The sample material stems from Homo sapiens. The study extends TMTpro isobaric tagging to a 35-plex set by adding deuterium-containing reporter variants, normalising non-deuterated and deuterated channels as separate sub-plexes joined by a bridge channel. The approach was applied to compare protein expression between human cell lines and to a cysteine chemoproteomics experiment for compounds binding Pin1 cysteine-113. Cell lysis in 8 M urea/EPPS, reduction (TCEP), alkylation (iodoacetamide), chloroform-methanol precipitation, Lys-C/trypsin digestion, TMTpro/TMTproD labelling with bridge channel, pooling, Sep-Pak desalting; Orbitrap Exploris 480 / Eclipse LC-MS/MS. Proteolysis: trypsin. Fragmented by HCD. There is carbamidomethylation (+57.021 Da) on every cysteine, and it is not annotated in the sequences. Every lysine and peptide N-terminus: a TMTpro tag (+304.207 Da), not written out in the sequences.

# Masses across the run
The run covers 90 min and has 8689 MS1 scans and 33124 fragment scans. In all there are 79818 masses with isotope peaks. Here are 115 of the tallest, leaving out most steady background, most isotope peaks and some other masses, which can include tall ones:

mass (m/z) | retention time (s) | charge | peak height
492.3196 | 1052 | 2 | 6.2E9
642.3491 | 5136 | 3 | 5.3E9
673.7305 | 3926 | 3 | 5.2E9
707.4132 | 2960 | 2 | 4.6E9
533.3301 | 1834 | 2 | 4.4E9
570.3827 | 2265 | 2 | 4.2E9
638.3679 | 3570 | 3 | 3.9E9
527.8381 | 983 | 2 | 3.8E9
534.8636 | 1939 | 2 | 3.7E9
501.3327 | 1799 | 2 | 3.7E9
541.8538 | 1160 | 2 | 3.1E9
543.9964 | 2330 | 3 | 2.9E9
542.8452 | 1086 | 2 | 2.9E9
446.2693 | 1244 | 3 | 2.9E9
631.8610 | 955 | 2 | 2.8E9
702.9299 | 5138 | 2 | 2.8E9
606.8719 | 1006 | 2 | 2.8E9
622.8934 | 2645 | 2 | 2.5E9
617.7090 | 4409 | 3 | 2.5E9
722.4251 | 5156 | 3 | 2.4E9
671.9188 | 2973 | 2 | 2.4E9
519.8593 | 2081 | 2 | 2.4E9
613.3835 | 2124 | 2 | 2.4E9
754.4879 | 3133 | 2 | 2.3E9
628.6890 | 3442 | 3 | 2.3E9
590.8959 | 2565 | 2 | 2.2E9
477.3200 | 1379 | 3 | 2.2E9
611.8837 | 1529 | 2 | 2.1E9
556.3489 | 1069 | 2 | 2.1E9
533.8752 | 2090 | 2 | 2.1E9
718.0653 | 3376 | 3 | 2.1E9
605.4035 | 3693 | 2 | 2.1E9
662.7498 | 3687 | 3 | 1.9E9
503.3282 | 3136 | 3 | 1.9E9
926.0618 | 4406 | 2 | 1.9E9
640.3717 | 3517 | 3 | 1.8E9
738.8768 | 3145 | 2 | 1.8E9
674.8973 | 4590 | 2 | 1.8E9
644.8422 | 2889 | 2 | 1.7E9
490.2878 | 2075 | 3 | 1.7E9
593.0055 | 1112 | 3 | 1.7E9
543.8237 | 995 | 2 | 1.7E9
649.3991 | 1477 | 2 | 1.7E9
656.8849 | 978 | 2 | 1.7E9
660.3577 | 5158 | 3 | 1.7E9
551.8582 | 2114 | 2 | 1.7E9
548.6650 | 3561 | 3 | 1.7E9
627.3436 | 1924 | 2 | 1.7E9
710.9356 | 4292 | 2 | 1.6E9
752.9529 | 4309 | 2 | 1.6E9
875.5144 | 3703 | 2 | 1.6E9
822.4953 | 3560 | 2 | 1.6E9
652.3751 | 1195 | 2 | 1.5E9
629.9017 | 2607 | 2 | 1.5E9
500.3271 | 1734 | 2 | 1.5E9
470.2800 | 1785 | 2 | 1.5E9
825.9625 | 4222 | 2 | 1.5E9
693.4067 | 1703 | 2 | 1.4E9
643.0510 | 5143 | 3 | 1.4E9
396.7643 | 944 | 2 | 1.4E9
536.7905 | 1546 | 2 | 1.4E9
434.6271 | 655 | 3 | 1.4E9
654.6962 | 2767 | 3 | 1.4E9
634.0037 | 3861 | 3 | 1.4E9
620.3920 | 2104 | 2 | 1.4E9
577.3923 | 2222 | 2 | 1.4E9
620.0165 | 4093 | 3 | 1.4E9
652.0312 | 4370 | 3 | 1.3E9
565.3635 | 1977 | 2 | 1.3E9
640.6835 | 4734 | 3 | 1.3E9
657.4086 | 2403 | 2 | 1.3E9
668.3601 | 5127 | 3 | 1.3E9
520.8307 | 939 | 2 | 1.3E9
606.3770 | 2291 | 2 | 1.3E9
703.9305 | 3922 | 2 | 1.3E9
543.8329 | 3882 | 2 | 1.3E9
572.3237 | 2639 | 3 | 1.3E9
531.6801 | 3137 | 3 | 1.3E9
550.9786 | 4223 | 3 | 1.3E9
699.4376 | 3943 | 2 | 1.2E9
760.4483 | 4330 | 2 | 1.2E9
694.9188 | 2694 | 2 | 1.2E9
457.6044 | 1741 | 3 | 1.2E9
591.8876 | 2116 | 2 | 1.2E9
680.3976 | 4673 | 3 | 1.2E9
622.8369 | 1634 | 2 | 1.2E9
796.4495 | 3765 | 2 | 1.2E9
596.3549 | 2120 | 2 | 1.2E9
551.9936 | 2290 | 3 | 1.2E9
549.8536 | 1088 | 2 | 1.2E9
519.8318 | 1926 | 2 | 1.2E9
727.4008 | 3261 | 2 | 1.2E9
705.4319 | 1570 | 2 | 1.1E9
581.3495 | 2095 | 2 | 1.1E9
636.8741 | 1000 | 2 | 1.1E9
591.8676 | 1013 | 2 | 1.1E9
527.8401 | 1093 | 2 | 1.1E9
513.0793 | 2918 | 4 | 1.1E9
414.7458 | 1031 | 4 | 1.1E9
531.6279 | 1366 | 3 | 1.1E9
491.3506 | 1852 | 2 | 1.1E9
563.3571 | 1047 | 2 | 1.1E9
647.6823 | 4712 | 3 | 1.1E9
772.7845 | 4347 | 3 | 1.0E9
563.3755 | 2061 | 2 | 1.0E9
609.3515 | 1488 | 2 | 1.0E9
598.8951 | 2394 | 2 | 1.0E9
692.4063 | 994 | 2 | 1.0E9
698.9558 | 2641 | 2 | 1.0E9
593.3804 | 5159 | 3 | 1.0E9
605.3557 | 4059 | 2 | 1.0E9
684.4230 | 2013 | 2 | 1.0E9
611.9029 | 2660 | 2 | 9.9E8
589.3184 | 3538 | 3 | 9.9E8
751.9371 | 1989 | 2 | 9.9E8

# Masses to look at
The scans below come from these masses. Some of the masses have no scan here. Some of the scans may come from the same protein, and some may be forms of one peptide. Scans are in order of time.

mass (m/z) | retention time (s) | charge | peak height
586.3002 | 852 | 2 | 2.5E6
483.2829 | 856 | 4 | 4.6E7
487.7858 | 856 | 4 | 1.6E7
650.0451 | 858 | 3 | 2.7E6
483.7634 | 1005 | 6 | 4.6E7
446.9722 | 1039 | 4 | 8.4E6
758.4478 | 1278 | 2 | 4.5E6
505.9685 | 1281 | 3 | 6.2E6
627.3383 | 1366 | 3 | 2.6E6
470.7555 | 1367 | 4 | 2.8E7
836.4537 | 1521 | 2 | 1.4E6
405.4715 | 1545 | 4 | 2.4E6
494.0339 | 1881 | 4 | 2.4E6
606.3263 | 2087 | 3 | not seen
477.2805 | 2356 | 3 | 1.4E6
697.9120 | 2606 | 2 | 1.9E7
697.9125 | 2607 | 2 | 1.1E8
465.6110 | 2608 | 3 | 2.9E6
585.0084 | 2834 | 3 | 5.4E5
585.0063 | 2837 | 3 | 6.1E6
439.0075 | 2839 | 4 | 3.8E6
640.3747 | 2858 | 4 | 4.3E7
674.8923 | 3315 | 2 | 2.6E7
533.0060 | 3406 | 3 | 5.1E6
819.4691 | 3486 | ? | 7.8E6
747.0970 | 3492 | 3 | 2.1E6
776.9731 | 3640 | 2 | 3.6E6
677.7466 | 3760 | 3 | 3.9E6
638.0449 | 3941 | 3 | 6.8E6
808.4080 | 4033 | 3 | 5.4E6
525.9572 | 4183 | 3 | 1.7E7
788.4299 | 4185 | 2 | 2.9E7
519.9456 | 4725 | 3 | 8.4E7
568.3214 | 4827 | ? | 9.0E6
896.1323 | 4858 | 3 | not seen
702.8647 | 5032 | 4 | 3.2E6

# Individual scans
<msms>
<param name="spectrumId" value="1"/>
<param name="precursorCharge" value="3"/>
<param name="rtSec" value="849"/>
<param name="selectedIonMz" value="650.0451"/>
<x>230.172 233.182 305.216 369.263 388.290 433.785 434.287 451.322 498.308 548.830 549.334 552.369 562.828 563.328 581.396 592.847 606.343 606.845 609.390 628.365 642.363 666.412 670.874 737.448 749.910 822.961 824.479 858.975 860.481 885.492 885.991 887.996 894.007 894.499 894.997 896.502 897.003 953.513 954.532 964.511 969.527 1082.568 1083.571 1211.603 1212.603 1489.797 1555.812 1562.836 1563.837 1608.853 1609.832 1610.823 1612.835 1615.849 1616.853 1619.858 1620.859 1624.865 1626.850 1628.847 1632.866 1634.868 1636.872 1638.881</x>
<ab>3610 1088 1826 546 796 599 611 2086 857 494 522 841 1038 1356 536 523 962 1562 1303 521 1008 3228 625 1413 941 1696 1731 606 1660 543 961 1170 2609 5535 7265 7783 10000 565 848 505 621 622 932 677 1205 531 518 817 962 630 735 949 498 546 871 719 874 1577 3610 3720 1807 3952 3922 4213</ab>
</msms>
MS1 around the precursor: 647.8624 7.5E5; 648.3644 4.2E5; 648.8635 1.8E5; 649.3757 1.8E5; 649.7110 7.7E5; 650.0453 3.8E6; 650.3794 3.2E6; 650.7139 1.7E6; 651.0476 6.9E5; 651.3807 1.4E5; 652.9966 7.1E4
Proposed peptide: KEEESAGGTK [0.99]
From: NEDD8-conjugating enzyme Ubc12 (UBE2M, P61081)
Peak identities: {"666.412": "y(4)", "451.322": "y(1)", "305.216": "cleaved tag", "824.479": "y(6)", "737.448": "y(5)", "563.328": "b(4) 2+ isotope", "609.390": "y(3)", "562.828": "b(4) 2+", "606.343": "b(5) 2+", "498.308": "b(3) 2+", "552.369": "y(2)", "1211.603": "y(9)", "1082.568": "y(8)", "434.287": "b(2) 2+ isotope", "433.785": "b(2) 2+", "953.513": "y(7)", "369.263": "b(1) 2+"}

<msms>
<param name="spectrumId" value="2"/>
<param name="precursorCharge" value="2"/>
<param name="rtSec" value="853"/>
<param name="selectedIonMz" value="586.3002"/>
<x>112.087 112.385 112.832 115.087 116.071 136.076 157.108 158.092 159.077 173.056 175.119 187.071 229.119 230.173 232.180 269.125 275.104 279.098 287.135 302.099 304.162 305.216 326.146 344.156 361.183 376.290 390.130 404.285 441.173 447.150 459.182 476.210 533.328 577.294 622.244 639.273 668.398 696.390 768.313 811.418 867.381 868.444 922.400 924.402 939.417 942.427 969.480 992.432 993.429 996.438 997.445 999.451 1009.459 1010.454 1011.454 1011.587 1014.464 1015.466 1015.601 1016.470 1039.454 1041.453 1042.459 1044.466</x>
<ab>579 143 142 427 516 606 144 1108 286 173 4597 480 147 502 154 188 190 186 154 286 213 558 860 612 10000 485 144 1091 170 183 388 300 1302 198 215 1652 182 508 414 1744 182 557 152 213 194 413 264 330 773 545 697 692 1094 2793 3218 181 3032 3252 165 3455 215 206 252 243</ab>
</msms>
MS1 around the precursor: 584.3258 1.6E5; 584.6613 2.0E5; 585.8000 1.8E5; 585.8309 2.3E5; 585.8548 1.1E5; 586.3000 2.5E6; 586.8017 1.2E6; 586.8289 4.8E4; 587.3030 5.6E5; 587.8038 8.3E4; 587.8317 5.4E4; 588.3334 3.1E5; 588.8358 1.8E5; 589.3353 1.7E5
Proposed peptide: VEYDGER [0.99]
From: Serine/threonine-protein kinase PLK1 (PLK1, P53350)
Peak identities: {"361.183": "y(3)", "175.119": "y(1)", "811.418": "b(4)", "639.273": "y(5)", "533.328": "b(2)", "158.092": "y(1)-NH3", "404.285": "b(1)", "344.156": "y(3)-NH3", "136.076": "imm(Y)", "112.087": "imm(R-NH3)", "305.216": "cleaved tag", "868.444": "b(5)", "696.390": "b(3)", "376.290": "a(1)", "187.071": "int GE", "768.313": "y(6)", "459.182": "y(4)-NH3", "476.210": "y(4)", "159.077": "int GE-CO", "302.099": "int DGE", "622.244": "y(5)-NH3", "304.162": "y(2)", "577.294": "p-H2O 2+", "279.098": "int YD", "668.398": "a(3)", "173.056": "int DG", "287.135": "y(2)-NH3", "157.108": "y(1)-H2O"}

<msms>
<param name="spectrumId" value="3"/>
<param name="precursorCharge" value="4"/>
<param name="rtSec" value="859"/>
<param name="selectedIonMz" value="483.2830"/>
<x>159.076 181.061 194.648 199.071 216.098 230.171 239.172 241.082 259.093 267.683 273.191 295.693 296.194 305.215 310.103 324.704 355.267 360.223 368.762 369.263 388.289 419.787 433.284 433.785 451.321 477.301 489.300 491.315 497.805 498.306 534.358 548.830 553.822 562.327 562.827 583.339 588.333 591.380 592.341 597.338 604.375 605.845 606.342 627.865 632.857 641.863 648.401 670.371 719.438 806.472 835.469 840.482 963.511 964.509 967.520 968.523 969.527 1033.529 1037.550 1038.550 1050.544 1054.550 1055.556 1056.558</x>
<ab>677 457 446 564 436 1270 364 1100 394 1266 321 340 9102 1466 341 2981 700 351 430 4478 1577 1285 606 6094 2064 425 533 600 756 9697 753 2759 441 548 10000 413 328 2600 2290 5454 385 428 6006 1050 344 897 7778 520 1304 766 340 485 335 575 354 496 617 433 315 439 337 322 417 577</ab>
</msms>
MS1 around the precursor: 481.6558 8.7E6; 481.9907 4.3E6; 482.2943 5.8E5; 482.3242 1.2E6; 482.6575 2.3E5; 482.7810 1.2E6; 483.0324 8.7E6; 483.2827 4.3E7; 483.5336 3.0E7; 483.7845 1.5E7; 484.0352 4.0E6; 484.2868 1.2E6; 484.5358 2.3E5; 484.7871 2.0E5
Compared with scan 1, the neutral mass is about 18.01 Da lighter. The peaks in common include scan 1's b(1) 2+, b(2) 2+, b(3) 2+, b(4) 2+, b(5) 2+ and y(1). Moved by the same mass: that scan's y(2) to 534.358, y(3) to 591.380, y(4) to 648.401, y(5) to 719.438, y(6) to 806.472.
Proposed peptide: KEEESAGGT[-18.0106]K [0.90]
From: NEDD8-conjugating enzyme Ubc12 (UBE2M, P61081)
Peak identities: {"562.827": "b(4) 2+", "498.306": "b(3) 2+", "296.194": "y(3) 2+", "648.401": "y(4)", "433.785": "b(2) 2+", "606.342": "b(5) 2+", "597.338": "b(5)-H2O 2+", "369.263": "b(1) 2+", "324.704": "y(4) 2+", "591.380": "y(3)", "451.321": "y(1)", "305.215": "cleaved tag", "719.438": "y(5)", "267.683": "y(2) 2+", "241.082": "int EE-H2O", "641.863": "b(6) 2+", "806.472": "y(6)", "534.358": "y(2)", "159.076": "int SA", "489.300": "b(3)-H2O 2+", "670.371": "b(7) 2+", "553.822": "b(4)-H2O 2+", "216.098": "int SAG", "259.093": "int EE", "360.223": "y(5) 2+", "632.857": "b(6)-H2O 2+"}

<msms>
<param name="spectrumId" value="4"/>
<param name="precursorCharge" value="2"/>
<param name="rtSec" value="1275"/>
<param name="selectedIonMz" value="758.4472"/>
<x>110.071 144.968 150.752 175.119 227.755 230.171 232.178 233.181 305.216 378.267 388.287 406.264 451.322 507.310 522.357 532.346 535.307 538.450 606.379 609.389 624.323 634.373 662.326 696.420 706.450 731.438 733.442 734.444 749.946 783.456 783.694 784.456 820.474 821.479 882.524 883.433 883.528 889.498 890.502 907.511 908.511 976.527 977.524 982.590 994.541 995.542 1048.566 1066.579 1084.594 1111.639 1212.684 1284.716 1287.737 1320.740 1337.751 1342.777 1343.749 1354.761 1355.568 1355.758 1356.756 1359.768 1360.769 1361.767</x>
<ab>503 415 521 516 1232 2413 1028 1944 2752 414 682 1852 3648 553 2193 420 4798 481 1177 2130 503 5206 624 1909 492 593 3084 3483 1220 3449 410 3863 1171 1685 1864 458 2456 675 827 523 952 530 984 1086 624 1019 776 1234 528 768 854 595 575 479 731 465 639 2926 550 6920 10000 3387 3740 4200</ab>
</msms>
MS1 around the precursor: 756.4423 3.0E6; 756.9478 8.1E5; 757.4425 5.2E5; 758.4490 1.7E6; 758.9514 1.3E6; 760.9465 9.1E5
Proposed peptide: TEVVSSSAK [0.99]
From: Deubiquitinating protein VCPIP1 (VCPIP1, Q96JH7)
Peak identities: {"634.373": "b(3)", "535.307": "b(2)", "451.322": "y(1)", "783.456": "y(5)", "733.442": "b(4)", "305.216": "cleaved tag", "522.357": "y(2)", "609.389": "y(3)", "696.420": "y(4)", "882.524": "y(6)", "406.264": "b(1)", "606.379": "a(3)", "820.474": "b(5)", "889.498": "b(6)-H2O", "994.541": "b(7)", "507.310": "a(2)", "976.527": "b(7)-H2O", "907.511": "b(6)", "378.267": "a(1)"}

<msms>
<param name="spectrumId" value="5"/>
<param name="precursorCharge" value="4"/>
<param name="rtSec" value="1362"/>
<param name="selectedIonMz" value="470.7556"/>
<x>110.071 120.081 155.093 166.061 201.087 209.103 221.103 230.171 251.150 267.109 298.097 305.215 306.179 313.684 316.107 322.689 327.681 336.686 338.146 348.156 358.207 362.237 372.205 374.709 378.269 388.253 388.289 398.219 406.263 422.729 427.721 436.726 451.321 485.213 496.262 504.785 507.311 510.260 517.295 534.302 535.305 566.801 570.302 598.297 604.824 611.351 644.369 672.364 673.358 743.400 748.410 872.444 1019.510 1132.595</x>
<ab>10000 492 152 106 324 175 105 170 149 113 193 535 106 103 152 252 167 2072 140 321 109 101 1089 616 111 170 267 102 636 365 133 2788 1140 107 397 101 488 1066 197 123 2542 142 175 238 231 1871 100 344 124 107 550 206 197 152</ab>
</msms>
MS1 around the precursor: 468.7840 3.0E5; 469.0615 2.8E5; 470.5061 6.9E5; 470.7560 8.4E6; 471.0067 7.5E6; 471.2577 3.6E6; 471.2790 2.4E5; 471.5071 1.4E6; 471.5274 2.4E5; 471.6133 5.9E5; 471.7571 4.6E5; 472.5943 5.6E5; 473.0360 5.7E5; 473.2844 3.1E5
Proposed peptide: TEHAEFLHCK [0.99]
From: Dynamin-2 (DNM2, P50570)
Peak identities: {"110.071": "imm(H)", "436.726": "b(5) 2+", "535.305": "b(2)", "336.686": "b(3) 2+", "611.351": "y(2)", "451.321": "y(1)", "372.205": "b(4) 2+", "510.260": "b(6) 2+", "406.263": "b(1)", "374.709": "y(3) 2+", "748.410": "y(3)", "305.215": "cleaved tag", "120.081": "imm(F)", "507.311": "a(2)", "672.364": "b(3)", "201.087": "int AE", "348.156": "int AEF", "604.824": "y(7) 2+", "872.444": "b(5)", "1019.510": "b(6)", "517.295": "b(2)-H2O", "298.097": "int HC", "209.103": "int HA", "327.681": "b(3)-H2O 2+", "1132.595": "b(7)", "251.150": "int LH", "566.801": "b(7) 2+", "338.146": "int EHA", "427.721": "b(5)-H2O 2+", "673.358": "y(8) 2+", "267.109": "int EH", "378.269": "a(1)", "743.400": "b(4)", "485.213": "int HAEF", "306.179": "y(2) 2+", "398.219": "int FLH", "504.785": "y(5) 2+", "644.369": "a(3)"}

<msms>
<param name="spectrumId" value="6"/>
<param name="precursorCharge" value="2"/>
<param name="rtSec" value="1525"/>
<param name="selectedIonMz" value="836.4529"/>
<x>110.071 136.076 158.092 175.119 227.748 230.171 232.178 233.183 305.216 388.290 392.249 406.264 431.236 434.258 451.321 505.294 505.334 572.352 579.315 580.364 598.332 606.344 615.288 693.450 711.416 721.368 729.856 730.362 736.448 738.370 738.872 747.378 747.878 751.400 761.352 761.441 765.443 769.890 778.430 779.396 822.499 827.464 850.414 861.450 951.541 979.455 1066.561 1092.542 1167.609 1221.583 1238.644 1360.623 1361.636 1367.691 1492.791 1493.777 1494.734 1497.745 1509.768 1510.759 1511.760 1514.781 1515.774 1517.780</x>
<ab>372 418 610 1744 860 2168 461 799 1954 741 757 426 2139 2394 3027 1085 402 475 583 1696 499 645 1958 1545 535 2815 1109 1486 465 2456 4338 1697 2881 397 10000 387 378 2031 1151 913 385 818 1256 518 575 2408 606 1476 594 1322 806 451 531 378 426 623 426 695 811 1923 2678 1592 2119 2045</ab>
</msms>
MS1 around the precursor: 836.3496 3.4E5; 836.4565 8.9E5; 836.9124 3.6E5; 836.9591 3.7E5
Proposed peptide: EATDEELEK [0.99]
From: Cullin-4B (CUL4B, Q13620)
Peak identities: {"451.321": "y(1)", "721.368": "b(4)", "979.455": "b(6)", "434.258": "b(1)", "305.216": "cleaved tag", "580.364": "y(2)", "693.450": "y(3)", "1092.542": "b(7)", "1221.583": "b(8)", "850.414": "b(5)", "505.294": "b(2)", "1238.644": "y(8)", "606.344": "b(3)", "1066.561": "y(6)", "1167.609": "y(7)", "951.541": "y(5)", "406.264": "a(1)", "822.499": "y(4)"}

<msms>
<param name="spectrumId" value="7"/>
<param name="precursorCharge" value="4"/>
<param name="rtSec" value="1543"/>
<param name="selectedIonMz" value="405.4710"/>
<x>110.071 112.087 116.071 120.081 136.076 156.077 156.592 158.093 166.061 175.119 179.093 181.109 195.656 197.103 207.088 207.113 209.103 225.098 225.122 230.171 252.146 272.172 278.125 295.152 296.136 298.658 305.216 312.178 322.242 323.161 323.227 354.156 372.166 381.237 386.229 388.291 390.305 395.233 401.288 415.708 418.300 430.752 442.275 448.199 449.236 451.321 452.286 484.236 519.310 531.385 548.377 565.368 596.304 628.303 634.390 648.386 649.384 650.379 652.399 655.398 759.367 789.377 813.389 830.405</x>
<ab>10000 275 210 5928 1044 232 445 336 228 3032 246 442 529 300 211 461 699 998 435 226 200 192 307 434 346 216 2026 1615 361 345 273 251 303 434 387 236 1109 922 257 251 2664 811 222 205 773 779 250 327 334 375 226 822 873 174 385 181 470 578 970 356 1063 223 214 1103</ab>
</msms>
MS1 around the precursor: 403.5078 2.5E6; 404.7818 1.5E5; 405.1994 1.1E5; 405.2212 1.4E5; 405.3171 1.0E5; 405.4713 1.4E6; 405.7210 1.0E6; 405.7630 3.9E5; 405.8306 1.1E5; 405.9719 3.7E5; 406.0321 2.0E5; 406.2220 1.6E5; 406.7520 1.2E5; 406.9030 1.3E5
Proposed peptide: IFSHAYFHHR [0.99]
From: MOB-like protein phocein (MOB4, Q9Y3A3)
Peak identities: {"110.071": "imm(H)", "120.081": "imm(F)", "175.119": "y(1)", "418.300": "b(1)", "305.216": "cleaved tag", "312.178": "y(2)", "390.305": "a(1)", "830.405": "y(6)", "759.367": "y(5)", "136.076": "imm(Y)", "225.098": "int SH", "652.399": "b(3)", "395.233": "b(4) 2+", "596.304": "y(4)", "565.368": "b(2)", "430.752": "b(5) 2+", "449.236": "y(3)", "209.103": "int HA", "156.592": "y(2) 2+", "181.109": "int HA-CO", "225.122": "y(3) 2+", "295.152": "y(2)-NH3", "386.229": "b(4)-H2O 2+", "634.390": "b(3)-H2O", "296.136": "int SHA", "323.161": "y(7) 3+", "158.093": "y(1)-NH3", "484.236": "y(7) 2+", "278.125": "int SHA-H2O", "372.166": "int FSH", "197.103": "int SH-CO", "112.087": "imm(R-NH3)", "415.708": "y(6) 2+", "354.156": "int FSH-H2O", "298.658": "y(4) 2+", "813.389": "y(6)-NH3", "207.088": "int SH-H2O", "448.199": "int YFH"}

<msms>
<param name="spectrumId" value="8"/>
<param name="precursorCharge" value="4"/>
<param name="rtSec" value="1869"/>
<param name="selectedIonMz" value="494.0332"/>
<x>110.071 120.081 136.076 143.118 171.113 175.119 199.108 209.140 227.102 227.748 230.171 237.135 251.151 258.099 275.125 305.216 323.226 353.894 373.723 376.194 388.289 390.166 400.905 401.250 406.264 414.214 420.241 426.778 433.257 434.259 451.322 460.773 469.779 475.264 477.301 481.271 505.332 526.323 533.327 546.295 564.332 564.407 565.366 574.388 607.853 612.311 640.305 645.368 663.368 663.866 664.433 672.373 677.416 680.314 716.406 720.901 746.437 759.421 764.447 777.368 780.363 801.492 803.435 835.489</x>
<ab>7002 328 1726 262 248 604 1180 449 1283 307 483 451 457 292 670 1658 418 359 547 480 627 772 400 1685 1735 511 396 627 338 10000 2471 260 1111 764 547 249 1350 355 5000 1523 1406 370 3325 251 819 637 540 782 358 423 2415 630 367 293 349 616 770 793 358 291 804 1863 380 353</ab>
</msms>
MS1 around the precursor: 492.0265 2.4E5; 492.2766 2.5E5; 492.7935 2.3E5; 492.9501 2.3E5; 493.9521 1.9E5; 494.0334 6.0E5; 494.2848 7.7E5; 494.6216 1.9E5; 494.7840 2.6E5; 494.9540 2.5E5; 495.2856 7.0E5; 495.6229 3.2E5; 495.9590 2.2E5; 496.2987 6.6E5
Proposed peptide: EVPEYLHHVNK [0.99]
From: Cullin-4B (CUL4B, Q13620)
Peak identities: {"434.259": "b(1)", "110.071": "imm(H)", "533.327": "b(2)", "565.366": "y(2)", "451.322": "y(1)", "664.433": "y(3)", "801.492": "y(4)", "406.264": "a(1)", "136.076": "imm(Y)", "401.250": "y(4) 2+", "305.216": "cleaved tag", "505.332": "a(2)", "227.102": "int PE", "199.108": "int PE-CO", "469.779": "y(5) 2+", "607.853": "y(7) 2+", "759.421": "b(4)", "390.166": "int PEY", "275.125": "int HH", "672.373": "y(8) 2+", "720.901": "y(9) 2+", "414.214": "int YLH", "251.151": "int LH", "237.135": "int HV", "209.140": "int HV-CO", "663.866": "y(8)-NH3 2+", "663.368": "y(8)-H2O 2+", "526.323": "y(6) 2+", "777.368": "int PEYLHH"}

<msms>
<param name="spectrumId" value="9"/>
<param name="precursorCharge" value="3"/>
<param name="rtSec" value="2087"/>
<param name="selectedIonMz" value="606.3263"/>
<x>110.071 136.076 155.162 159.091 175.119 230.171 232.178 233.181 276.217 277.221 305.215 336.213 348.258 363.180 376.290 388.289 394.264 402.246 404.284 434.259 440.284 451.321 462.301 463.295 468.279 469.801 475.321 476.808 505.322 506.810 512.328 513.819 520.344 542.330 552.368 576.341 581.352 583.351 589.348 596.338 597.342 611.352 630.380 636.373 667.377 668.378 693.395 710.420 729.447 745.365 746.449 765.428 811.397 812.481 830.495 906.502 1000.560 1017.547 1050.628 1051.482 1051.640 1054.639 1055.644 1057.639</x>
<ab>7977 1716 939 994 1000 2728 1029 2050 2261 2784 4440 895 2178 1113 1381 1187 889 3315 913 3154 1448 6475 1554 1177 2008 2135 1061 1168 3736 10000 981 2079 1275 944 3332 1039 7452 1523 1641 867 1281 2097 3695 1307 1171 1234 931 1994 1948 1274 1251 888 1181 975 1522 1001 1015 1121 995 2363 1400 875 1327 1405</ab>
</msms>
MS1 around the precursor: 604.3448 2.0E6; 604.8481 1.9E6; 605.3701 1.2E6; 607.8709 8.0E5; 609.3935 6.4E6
Proposed peptide: VMGLSNYHCK [0.90]
From: Deubiquitinating protein VCPIP1 (VCPIP1, Q96JH7)
Peak identities: {"110.071": "imm(H)", "451.321": "y(1)", "305.215": "cleaved tag", "611.352": "y(2)", "136.076": "imm(Y)", "376.290": "a(1)", "906.502": "b(6)", "404.284": "b(1)"}

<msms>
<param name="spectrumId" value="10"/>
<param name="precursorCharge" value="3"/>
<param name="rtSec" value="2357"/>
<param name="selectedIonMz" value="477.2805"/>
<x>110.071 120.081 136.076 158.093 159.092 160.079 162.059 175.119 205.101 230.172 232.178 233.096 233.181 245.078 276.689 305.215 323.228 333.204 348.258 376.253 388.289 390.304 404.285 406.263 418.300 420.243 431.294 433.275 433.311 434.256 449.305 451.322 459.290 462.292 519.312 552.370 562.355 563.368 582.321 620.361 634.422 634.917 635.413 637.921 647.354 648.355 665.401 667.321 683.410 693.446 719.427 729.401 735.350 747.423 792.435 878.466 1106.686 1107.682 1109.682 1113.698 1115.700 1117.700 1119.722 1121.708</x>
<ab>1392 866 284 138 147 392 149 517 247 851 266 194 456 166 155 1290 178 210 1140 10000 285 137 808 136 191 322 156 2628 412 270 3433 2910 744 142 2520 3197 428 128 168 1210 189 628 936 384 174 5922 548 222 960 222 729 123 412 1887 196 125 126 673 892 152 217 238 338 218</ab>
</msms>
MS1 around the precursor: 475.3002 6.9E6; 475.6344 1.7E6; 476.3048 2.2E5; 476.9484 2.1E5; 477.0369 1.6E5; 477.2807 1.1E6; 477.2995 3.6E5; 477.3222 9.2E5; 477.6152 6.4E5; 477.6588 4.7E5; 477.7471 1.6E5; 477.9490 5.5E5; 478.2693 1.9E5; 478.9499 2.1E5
Proposed peptide: VDEVMTK [0.98]
From: Probable tRNA(His) guanylyltransferase (THG1L, Q9NWX6)
Peak identities: {"648.355": "b(3)", "552.370": "y(2)", "451.322": "y(1)", "519.312": "b(2)", "747.423": "b(4)", "305.215": "cleaved tag", "620.361": "a(3)", "683.410": "y(3)", "404.285": "b(1)", "719.427": "a(4)", "665.401": "y(3)-H2O", "433.311": "y(1)-H2O", "333.204": "y(3)-H2O 2+", "276.689": "y(2) 2+", "878.466": "b(5)"}

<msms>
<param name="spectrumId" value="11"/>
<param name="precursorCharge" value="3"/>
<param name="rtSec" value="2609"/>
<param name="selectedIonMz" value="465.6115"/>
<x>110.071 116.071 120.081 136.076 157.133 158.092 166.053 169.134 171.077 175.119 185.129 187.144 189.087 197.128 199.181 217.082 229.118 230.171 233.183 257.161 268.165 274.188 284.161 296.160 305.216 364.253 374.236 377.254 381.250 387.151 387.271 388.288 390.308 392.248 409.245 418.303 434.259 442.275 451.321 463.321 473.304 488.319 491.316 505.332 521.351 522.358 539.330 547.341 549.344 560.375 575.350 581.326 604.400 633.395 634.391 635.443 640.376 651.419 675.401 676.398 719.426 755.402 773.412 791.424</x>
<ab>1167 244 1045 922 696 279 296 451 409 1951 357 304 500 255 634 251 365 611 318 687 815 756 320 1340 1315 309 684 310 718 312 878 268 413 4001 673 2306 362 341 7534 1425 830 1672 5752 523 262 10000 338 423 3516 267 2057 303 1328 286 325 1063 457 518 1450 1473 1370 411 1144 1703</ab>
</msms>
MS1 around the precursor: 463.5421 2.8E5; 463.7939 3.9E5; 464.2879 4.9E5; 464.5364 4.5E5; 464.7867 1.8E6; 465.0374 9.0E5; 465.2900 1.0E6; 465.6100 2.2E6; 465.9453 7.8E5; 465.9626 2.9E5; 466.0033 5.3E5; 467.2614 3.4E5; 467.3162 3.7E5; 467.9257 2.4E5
Proposed peptide: SVIDTSTIVR [0.99]
From: Striatin (STRN, O43815)
Peak identities: {"491.316": "b(2)", "392.248": "b(1)", "575.350": "y(5)", "175.119": "y(1)", "791.424": "y(7)", "488.319": "y(4)", "676.398": "y(6)", "463.321": "a(2)", "719.426": "b(4)", "604.400": "b(3)", "305.216": "cleaved tag", "773.412": "y(7)-H2O", "387.271": "y(3)", "473.304": "b(2)-H2O", "274.188": "y(2)", "257.161": "y(2)-NH3", "364.253": "a(1)", "158.092": "y(1)-NH3"}

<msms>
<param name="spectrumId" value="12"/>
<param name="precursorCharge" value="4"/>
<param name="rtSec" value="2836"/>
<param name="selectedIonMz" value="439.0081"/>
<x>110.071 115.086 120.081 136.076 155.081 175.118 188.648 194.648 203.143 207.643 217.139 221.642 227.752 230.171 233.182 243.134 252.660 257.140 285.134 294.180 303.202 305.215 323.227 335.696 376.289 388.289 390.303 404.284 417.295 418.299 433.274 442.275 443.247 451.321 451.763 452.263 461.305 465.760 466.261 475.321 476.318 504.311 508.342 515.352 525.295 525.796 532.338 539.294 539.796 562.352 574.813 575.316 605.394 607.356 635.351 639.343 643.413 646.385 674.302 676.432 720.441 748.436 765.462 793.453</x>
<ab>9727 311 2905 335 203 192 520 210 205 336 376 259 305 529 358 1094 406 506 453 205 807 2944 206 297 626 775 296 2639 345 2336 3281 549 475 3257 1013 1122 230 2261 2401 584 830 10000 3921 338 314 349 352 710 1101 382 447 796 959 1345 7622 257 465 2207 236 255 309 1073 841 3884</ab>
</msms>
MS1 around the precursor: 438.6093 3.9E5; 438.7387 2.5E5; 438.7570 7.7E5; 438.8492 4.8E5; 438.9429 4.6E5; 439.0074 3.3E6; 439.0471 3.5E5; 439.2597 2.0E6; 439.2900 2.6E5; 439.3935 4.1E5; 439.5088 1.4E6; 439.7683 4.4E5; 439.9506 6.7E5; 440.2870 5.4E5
Proposed peptide: VAGNFHFAPGK [0.99]
From: Endoplasmic reticulum-Golgi intermediate compartment protein 3 (ERGIC3, Q9Y282)
Peak identities: {"110.071": "imm(H)", "508.342": "y(2)", "793.453": "b(5)", "451.321": "y(1)", "305.215": "cleaved tag", "120.081": "imm(F)", "404.284": "b(1)", "466.261": "b(6) 2+ isotope", "465.760": "b(6) 2+", "646.385": "b(4)", "605.394": "y(3)", "765.462": "a(5)", "303.202": "y(3) 2+", "539.294": "b(7) 2+", "376.289": "a(1)", "475.321": "b(2)", "257.140": "int FH-CO", "285.134": "int FH", "574.813": "b(8) 2+", "532.338": "b(3)", "676.432": "y(4)", "155.081": "int PG"}

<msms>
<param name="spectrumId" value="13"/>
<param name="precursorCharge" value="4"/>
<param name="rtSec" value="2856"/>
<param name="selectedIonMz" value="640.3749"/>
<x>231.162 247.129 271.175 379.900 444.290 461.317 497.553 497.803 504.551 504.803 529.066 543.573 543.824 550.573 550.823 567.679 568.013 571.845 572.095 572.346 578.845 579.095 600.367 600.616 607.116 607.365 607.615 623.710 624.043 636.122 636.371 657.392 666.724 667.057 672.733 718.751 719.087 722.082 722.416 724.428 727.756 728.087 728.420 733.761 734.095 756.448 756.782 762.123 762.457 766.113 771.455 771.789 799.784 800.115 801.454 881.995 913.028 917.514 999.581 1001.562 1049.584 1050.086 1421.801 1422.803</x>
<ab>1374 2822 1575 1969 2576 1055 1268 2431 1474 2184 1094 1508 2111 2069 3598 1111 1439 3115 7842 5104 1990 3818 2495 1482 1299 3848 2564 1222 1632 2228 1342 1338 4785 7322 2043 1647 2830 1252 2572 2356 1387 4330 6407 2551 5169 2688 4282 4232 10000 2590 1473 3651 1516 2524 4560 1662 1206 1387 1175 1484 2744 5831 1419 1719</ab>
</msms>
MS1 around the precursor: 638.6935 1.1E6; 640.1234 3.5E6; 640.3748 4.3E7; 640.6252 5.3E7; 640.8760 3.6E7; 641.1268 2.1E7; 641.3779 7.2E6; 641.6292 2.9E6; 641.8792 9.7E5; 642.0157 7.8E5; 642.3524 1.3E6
Proposed peptide: RPPAAPSRPTIIRPAEPSLLD [0.60]
From: Dynamin-2 (DNM2, P50570), if the peptide is right
Peak identities: {"1050.086": "y(20) 2+ isotope", "734.095": "b(18) 3+ isotope", "771.789": "b(19) 3+ isotope", "247.129": "y(2)", "1049.584": "y(20) 2+", "733.761": "b(18) 3+", "636.122": "p-NH3 4+", "379.900": "b(8) 3+", "1422.803": "y(13) isotope", "271.175": "b(2)-NH3 2+", "771.455": "b(19) 3+", "1421.801": "y(13)", "231.162": "b(1) 2+", "636.371": "p-NH3 4+ isotope", "999.581": "b(16)-NH3 2+", "461.317": "b(1)"}

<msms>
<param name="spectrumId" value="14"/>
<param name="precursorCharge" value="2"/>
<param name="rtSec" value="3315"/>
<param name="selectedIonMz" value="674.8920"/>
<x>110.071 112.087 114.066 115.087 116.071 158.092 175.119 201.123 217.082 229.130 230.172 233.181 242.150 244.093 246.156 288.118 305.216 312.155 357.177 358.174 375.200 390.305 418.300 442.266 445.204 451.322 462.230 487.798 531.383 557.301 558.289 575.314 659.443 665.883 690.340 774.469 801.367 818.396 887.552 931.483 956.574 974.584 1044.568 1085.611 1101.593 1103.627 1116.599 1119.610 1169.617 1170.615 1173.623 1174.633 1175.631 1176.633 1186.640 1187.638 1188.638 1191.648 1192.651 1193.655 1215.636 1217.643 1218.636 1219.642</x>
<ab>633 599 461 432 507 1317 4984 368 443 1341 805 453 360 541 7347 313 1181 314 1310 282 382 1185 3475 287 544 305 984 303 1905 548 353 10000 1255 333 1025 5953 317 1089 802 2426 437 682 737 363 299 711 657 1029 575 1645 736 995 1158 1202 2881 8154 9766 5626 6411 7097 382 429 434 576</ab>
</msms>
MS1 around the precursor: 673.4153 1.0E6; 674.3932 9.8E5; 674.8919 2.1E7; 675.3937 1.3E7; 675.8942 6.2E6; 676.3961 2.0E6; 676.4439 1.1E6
Proposed peptide: LLQDISEAR [0.99]
From: E3 ubiquitin-protein ligase RNF213 (RNF213, Q63HN8)
Peak identities: {"575.314": "y(5)", "246.156": "y(2)", "774.469": "b(4)", "175.119": "y(1)", "418.300": "b(1)", "931.483": "y(8)", "531.383": "b(2)", "229.130": "y(2)-NH3", "158.092": "y(1)-NH3", "357.177": "int LQD", "659.443": "b(3)", "390.305": "a(1)", "305.216": "cleaved tag", "818.396": "y(7)", "690.340": "y(6)", "462.230": "y(4)", "887.552": "b(5)", "1103.627": "b(7)", "974.584": "b(6)", "112.087": "imm(R-NH3)", "557.301": "y(5)-H2O", "445.204": "y(4)-NH3", "244.093": "int QD", "217.082": "int SE", "956.574": "b(6)-H2O", "375.200": "y(3)", "201.123": "int IS", "1085.611": "b(7)-H2O", "242.150": "int LQ", "558.289": "y(5)-NH3", "665.883": "p-H2O 2+", "801.367": "y(7)-NH3", "288.118": "int SEA", "358.174": "y(3)-NH3"}

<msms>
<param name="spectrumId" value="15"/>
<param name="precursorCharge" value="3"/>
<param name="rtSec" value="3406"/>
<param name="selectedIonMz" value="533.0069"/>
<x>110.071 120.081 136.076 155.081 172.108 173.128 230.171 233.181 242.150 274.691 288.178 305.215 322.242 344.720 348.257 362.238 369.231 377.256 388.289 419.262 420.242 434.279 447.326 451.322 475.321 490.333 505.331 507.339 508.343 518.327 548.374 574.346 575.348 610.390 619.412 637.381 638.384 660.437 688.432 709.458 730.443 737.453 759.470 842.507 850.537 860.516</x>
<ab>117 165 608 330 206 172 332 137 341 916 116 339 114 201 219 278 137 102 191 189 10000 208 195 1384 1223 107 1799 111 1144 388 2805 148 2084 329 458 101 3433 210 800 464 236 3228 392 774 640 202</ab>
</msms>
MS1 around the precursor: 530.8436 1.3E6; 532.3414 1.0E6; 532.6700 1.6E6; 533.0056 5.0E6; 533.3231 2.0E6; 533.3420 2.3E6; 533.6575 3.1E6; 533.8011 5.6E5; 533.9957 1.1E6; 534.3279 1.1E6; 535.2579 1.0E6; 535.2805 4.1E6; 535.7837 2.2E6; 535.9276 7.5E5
Proposed peptide: GIYVIQAPK [0.99]
From: E3 ubiquitin-protein ligase RNF213 (RNF213, Q63HN8)
Peak identities: {"638.384": "b(3)", "737.453": "b(4)", "548.374": "y(2)", "451.322": "y(1)", "475.321": "b(2)", "274.691": "y(2) 2+", "850.537": "b(5)", "136.076": "imm(Y)", "709.458": "a(4)", "619.412": "y(3)", "242.150": "int IQ", "305.215": "cleaved tag", "610.390": "a(3)", "362.238": "b(1)", "730.443": "y(4)-NH3", "447.326": "a(2)"}

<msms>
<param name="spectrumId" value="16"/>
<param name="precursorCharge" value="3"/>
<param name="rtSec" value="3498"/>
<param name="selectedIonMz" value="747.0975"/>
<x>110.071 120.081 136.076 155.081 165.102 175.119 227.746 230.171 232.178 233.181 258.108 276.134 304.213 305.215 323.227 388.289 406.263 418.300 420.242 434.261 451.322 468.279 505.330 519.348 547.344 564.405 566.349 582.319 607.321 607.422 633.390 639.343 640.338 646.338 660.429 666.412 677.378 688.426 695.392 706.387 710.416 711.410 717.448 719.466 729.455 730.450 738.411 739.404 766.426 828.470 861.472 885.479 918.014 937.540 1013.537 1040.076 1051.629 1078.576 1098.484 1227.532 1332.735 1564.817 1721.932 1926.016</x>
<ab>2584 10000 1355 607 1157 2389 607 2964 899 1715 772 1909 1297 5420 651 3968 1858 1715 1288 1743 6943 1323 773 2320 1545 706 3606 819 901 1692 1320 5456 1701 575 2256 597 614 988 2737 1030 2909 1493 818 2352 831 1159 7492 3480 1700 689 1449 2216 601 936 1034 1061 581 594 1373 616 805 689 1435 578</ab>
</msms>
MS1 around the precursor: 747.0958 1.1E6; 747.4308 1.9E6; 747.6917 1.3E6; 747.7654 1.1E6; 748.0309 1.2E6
Proposed peptide: TLPTMNNLISQDKR [0.90]
From: E3 ubiquitin-protein ligase RNF213 (RNF213, Q63HN8)
Peak identities: {"305.215": "cleaved tag", "175.119": "y(1)", "519.348": "b(2)", "406.263": "b(1)", "607.422": "y(2)", "304.213": "y(2) 2+", "937.540": "y(5)", "717.448": "b(4)"}

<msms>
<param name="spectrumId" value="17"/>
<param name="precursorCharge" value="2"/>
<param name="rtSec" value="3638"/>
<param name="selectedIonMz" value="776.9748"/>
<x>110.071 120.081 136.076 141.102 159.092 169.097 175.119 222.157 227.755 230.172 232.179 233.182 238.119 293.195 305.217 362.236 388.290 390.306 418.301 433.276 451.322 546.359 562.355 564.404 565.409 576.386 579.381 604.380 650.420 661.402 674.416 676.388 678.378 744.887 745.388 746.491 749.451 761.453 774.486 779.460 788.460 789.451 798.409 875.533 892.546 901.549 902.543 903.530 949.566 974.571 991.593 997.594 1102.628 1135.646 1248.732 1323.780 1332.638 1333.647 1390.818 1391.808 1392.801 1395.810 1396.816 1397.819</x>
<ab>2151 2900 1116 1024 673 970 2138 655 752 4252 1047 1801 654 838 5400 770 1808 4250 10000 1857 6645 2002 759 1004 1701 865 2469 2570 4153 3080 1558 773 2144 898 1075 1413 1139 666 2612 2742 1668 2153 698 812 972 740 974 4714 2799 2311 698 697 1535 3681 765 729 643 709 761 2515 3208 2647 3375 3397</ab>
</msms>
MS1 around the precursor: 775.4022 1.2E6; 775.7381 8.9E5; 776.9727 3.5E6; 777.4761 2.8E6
Proposed peptide: LWGLEAQK [0.99]
From: SUMO-activating enzyme subunit 1 (SAE1, Q9UBE0)
Peak identities: {"418.301": "b(1)", "451.322": "y(1)", "305.217": "cleaved tag", "903.530": "b(5)", "390.306": "a(1)", "650.420": "y(3)", "1135.646": "y(7)", "661.402": "b(3)", "949.566": "y(6)", "779.460": "y(4)", "774.486": "b(4)", "604.380": "b(2)", "579.381": "y(2)", "974.571": "b(6)", "1102.628": "b(7)", "746.491": "a(4)", "892.546": "y(5)", "576.386": "a(2)", "875.533": "a(5)", "562.355": "y(2)-NH3", "159.092": "imm(W)", "761.453": "y(4)-H2O"}

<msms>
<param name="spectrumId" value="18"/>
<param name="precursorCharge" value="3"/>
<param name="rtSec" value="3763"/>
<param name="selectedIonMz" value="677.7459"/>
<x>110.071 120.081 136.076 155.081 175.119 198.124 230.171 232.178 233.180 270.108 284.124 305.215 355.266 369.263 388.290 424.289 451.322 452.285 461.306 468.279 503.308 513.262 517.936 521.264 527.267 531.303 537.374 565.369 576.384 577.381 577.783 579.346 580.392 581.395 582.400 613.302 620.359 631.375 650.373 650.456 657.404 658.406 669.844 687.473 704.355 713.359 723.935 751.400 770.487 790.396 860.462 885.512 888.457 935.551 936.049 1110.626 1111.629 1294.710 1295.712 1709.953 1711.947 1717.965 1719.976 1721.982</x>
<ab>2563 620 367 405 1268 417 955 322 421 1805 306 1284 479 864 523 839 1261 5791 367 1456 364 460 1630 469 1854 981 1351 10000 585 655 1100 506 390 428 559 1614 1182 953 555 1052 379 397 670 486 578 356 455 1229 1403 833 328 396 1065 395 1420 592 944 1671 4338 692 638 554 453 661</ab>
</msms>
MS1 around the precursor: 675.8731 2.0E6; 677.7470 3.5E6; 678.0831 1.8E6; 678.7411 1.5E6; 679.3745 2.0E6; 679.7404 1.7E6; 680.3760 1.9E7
Proposed peptide: KPSPQDIAQAVLR [0.90]
From: E3 ubiquitin-protein ligase RNF213 (RNF213, Q63HN8)
Peak identities: {"1294.710": "y(12)", "770.487": "y(7)", "305.215": "cleaved tag", "175.119": "y(1)", "631.375": "b(6) 2+", "369.263": "b(1) 2+", "1110.626": "y(10)", "885.512": "y(8)", "657.404": "y(6)", "461.306": "b(3) 2+"}

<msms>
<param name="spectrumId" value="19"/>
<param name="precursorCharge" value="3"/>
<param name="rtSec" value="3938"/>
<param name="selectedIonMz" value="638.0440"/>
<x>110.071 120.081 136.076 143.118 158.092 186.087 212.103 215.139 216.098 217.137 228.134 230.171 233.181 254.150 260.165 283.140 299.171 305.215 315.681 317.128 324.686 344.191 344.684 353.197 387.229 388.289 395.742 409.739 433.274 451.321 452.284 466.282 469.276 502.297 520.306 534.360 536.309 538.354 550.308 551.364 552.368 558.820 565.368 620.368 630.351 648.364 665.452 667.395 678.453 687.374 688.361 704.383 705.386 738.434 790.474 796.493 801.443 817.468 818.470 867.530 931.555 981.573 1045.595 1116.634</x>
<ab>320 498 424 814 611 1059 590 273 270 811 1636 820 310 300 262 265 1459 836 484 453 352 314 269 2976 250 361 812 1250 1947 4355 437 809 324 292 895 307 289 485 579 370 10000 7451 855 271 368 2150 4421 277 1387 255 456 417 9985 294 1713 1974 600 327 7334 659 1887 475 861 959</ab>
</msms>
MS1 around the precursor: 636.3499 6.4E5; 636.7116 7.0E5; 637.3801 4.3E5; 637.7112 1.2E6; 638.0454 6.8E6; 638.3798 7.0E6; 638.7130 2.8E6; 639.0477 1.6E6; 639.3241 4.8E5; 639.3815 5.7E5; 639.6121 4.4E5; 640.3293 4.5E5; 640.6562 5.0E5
Proposed peptide: QSQGILNAMITK [0.99]
From: HAUS augmin-like complex subunit 3 (HAUS3, Q68CZ6)
Peak identities: {"552.368": "y(2)", "705.386": "b(4)", "818.470": "b(5)", "665.452": "y(3)", "451.321": "y(1)", "648.364": "b(3)", "796.493": "y(4)", "433.274": "b(1)", "931.555": "b(6)", "790.474": "a(5)", "228.134": "int LN", "299.171": "int QGI", "186.087": "int QG", "1116.634": "b(8)", "520.306": "b(2)", "1045.595": "b(7)", "305.215": "cleaved tag", "867.530": "y(5)", "158.092": "int QG-CO", "801.443": "b(5)-NH3", "981.573": "y(6)", "688.361": "b(4)-NH3", "317.128": "int NAM", "630.351": "b(3)-H2O", "534.360": "y(2)-H2O", "502.297": "b(2)-H2O", "215.139": "int IT", "620.368": "a(3)", "216.098": "int SQ", "687.374": "b(4)-H2O"}

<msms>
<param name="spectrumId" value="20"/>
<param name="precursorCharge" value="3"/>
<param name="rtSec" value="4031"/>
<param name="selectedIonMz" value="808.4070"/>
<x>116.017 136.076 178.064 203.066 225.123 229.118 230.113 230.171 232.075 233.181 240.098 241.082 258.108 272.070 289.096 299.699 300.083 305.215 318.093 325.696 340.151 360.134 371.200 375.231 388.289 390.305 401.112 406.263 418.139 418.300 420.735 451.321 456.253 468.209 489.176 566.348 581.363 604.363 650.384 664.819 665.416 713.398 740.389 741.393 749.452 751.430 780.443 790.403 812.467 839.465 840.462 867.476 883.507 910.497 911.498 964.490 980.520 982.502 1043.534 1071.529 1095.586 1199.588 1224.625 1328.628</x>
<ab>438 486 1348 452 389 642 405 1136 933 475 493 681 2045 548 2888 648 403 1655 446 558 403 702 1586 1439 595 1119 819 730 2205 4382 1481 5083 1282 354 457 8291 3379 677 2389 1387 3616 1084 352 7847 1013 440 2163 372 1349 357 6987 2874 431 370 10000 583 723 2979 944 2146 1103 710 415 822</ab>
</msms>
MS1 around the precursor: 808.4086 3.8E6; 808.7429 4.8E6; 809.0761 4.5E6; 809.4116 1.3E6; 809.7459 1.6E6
Proposed peptide: IYCVACQELDSDVDK [0.99]
From: Protein ZNRD2 (ZNRD2, O60232)
Peak identities: {"911.498": "b(5)", "566.348": "y(2)", "741.393": "b(3)", "840.462": "b(4)", "451.321": "y(1)", "418.300": "b(1)", "665.416": "y(3)", "581.363": "b(2)", "982.502": "y(6)", "289.096": "int CQ", "867.476": "y(5)", "418.139": "int CQE", "780.443": "y(4)", "1071.529": "b(6)", "258.108": "int QE", "305.215": "cleaved tag", "812.467": "a(4)", "390.305": "a(1)", "1095.586": "y(7)", "713.398": "a(3)", "1043.534": "a(6)", "232.075": "int AC", "1328.628": "b(8)", "1199.588": "b(7)", "360.134": "int ACQ", "229.118": "int LD", "964.490": "y(6)-H2O", "240.098": "int QE-H2O", "136.076": "imm(Y)", "489.176": "int ACQE", "203.066": "int DS", "318.093": "int DSD", "883.507": "a(5)", "1224.625": "y(8)", "230.113": "int QE-CO", "300.083": "int DSD-H2O"}

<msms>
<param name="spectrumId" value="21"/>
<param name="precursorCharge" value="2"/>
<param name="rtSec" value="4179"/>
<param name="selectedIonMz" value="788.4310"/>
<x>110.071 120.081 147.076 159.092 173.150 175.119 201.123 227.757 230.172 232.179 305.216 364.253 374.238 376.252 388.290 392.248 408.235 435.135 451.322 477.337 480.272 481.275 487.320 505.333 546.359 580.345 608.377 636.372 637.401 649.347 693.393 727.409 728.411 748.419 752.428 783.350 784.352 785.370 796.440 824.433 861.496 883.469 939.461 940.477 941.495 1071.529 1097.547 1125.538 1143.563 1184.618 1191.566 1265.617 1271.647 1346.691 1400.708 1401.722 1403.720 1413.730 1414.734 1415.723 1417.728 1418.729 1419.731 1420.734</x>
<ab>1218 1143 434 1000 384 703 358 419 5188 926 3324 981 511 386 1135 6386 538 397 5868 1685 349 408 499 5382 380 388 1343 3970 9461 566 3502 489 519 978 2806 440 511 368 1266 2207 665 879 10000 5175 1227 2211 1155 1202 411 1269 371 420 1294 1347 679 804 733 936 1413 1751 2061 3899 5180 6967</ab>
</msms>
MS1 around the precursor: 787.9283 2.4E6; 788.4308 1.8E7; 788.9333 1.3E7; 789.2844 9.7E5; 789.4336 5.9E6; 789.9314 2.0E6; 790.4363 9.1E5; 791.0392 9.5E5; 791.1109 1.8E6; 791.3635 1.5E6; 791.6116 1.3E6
Proposed peptide: SLMGMDWK [0.99]
From: Probable serine carboxypeptidase CPVL (CPVL, Q9H3G5)
Peak identities: {"939.461": "b(6)", "637.401": "y(2)", "392.248": "b(1)", "451.322": "y(1)", "505.333": "b(2)", "636.372": "b(3)", "693.393": "b(4)", "305.216": "cleaved tag", "752.428": "y(3)", "1071.529": "y(6)", "824.433": "b(5)", "477.337": "a(2)", "608.377": "a(3)", "1184.618": "y(7)", "796.440": "a(5)", "1125.538": "b(7)", "1097.547": "a(7)", "159.092": "imm(W)", "364.253": "a(1)", "883.469": "y(4)", "487.320": "b(2)-H2O", "435.135": "int MGMD"}

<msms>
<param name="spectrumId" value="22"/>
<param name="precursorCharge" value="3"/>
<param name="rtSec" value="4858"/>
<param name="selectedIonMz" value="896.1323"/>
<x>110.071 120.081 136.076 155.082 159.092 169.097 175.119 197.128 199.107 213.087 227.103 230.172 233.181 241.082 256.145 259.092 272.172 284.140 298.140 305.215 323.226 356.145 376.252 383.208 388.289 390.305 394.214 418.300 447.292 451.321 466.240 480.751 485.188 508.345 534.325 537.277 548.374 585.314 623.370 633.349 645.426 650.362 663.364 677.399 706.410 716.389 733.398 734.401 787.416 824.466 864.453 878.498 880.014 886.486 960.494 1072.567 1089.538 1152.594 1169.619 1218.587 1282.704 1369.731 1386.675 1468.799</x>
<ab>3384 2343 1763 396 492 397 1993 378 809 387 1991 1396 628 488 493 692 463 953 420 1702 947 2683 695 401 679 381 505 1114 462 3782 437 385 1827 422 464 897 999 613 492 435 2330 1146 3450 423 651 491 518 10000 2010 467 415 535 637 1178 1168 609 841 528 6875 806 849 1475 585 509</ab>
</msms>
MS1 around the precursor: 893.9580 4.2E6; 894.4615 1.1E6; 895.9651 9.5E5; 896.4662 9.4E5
Proposed peptide: AASEAPEEEVSLPWVHLAYQR [0.99]
From: E3 ubiquitin-protein ligase RNF213 (RNF213, Q63HN8)
Peak identities: {"734.401": "b(5)", "1169.619": "y(9)", "663.364": "b(4)", "110.071": "imm(H)", "356.145": "int PEE", "787.416": "y(6)", "175.119": "y(1)", "227.103": "int PE", "485.188": "int PEEE", "136.076": "imm(Y)", "305.215": "cleaved tag", "1369.731": "y(11)", "886.486": "y(7)", "960.494": "b(7)", "650.362": "y(5)", "284.140": "int PW", "537.277": "y(4)", "1282.704": "y(10)", "1089.538": "b(8)", "199.107": "int PE-CO", "1218.587": "b(9)", "376.252": "b(1)", "259.092": "int EE", "706.410": "a(5)", "585.314": "y(9) 2+", "1072.567": "y(8)", "1386.675": "b(11)-H2O", "1152.594": "y(9)-NH3", "1468.799": "y(12)", "394.214": "y(6) 2+", "256.145": "int PW-CO", "159.092": "imm(W)", "716.389": "b(5)-H2O", "241.082": "int EE-H2O", "534.325": "b(3)", "447.292": "b(2)", "466.240": "y(3)", "633.349": "int PWVHL", "298.140": "int EAP", "383.208": "int PWV", "169.097": "int AP"}

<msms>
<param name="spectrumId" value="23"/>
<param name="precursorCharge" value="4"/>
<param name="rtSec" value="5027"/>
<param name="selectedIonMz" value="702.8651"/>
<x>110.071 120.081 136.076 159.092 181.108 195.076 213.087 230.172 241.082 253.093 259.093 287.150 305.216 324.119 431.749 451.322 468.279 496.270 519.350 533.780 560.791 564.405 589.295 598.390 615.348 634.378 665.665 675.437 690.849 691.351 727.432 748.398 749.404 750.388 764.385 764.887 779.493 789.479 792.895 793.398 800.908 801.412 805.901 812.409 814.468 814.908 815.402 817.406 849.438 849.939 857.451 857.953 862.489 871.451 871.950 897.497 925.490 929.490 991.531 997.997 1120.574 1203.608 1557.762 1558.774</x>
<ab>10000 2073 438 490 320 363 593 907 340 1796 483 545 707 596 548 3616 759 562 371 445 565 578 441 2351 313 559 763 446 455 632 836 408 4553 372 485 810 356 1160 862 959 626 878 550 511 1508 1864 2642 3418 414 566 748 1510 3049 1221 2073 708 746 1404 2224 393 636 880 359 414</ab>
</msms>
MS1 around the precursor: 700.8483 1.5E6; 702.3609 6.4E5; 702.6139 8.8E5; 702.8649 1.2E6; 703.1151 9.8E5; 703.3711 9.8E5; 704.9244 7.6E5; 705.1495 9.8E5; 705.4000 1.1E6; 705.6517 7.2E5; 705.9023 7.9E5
Proposed peptide: YFSDFRPYFTIHDSEFK as its M+1 isotope [0.99]
From: Protein DENND6A (DENND6A, Q8IWF6)
Peak identities: {"110.071": "imm(H)", "451.322": "y(1)", "817.406": "b(4)", "598.390": "y(2)", "120.081": "imm(F)", "871.950": "b(11) 2+ isotope", "814.908": "b(10) 2+", "253.093": "int HD", "814.468": "y(4)", "929.490": "y(5)", "871.451": "b(11) 2+", "727.432": "y(3)", "764.887": "b(9) 2+ isotope", "468.279": "b(1)", "305.216": "cleaved tag", "1120.574": "b(6)", "691.351": "b(8) 2+ isotope", "560.791": "b(6) 2+", "805.901": "b(10)-H2O 2+", "764.385": "b(9) 2+", "690.849": "b(8) 2+", "533.780": "y(6) 2+", "136.076": "imm(Y)", "615.348": "b(2)"}

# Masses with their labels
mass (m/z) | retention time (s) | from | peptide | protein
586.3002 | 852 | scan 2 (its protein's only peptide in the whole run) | VEYDGER | PLK1 (rests on one peptide)
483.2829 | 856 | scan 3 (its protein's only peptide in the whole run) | KEEESAGGT[-18.0106]K | UBE2M (rests on one peptide)
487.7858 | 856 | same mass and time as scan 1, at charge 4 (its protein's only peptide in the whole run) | KEEESAGGTK | UBE2M (rests on one peptide)
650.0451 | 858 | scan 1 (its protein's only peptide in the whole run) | KEEESAGGTK | UBE2M (rests on one peptide)
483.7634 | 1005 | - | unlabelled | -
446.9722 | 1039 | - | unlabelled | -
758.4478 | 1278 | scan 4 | TEVVSSSAK | VCPIP1
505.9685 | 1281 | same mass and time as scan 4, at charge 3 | TEVVSSSAK | VCPIP1
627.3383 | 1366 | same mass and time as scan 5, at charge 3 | TEHAEFLHCK | DNM2
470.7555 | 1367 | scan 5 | TEHAEFLHCK | DNM2
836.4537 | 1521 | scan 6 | EATDEELEK | CUL4B
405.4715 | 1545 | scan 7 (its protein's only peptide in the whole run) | IFSHAYFHHR | MOB4 (rests on one peptide)
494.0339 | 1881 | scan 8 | EVPEYLHHVNK | CUL4B
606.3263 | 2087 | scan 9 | VMGLSNYHCK | VCPIP1
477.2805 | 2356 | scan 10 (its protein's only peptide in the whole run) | VDEVMTK | THG1L (rests on one peptide)
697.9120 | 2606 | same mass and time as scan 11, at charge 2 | SVIDTSTIVR | STRN
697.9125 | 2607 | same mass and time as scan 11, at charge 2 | SVIDTSTIVR | STRN
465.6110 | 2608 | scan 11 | SVIDTSTIVR | STRN
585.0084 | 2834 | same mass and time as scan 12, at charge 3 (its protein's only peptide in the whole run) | VAGNFHFAPGK | ERGIC3 (rests on one peptide)
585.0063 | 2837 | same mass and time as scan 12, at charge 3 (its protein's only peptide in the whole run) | VAGNFHFAPGK | ERGIC3 (rests on one peptide)
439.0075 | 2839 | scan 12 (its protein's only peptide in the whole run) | VAGNFHFAPGK | ERGIC3 (rests on one peptide)
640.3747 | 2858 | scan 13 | RPPAAPSRPTIIRPAEPSLLD (uncertain) | DNM2, if the peptide is right
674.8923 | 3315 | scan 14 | LLQDISEAR | RNF213
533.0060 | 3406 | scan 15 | GIYVIQAPK | RNF213
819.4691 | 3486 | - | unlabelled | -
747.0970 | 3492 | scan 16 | TLPTMNNLISQDKR | RNF213
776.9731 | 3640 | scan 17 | LWGLEAQK | SAE1
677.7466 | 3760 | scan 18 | KPSPQDIAQAVLR | RNF213
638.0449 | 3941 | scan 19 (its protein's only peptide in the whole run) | QSQGILNAMITK | HAUS3 (rests on one peptide)
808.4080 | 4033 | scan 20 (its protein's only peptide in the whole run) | IYCVACQELDSDVDK | ZNRD2 (rests on one peptide)
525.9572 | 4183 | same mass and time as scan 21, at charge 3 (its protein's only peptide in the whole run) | SLMGMDWK | CPVL (rests on one peptide)
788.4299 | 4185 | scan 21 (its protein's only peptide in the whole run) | SLMGMDWK | CPVL (rests on one peptide)
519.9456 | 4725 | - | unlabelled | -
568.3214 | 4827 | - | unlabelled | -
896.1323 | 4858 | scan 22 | AASEAPEEEVSLPWVHLAYQR | RNF213
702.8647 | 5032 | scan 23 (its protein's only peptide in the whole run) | YFSDFRPYFTIHDSEFK as its M+1 isotope | DENND6A (rests on one peptide)

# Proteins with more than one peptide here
- Scans 4 and 9: 2 peptides of Deubiquitinating protein VCPIP1 (VCPIP1, Q96JH7). These scans cover residues 119-128 and 1141-1149 of its 1222 residues.
- Scans 6 and 8: 2 peptides of Cullin-4B (CUL4B, Q13620). These scans cover residues 409-419 and 577-585 of its 913 residues.
- Scans 14, 15, 16, 18 and 22: 5 peptides of E3 ubiquitin-protein ligase RNF213 (RNF213, Q63HN8). These scans cover residues 1406-1414, 1544-1552, 2973-2985, 3800-3820 and 4695-4708 of its 5207 residues.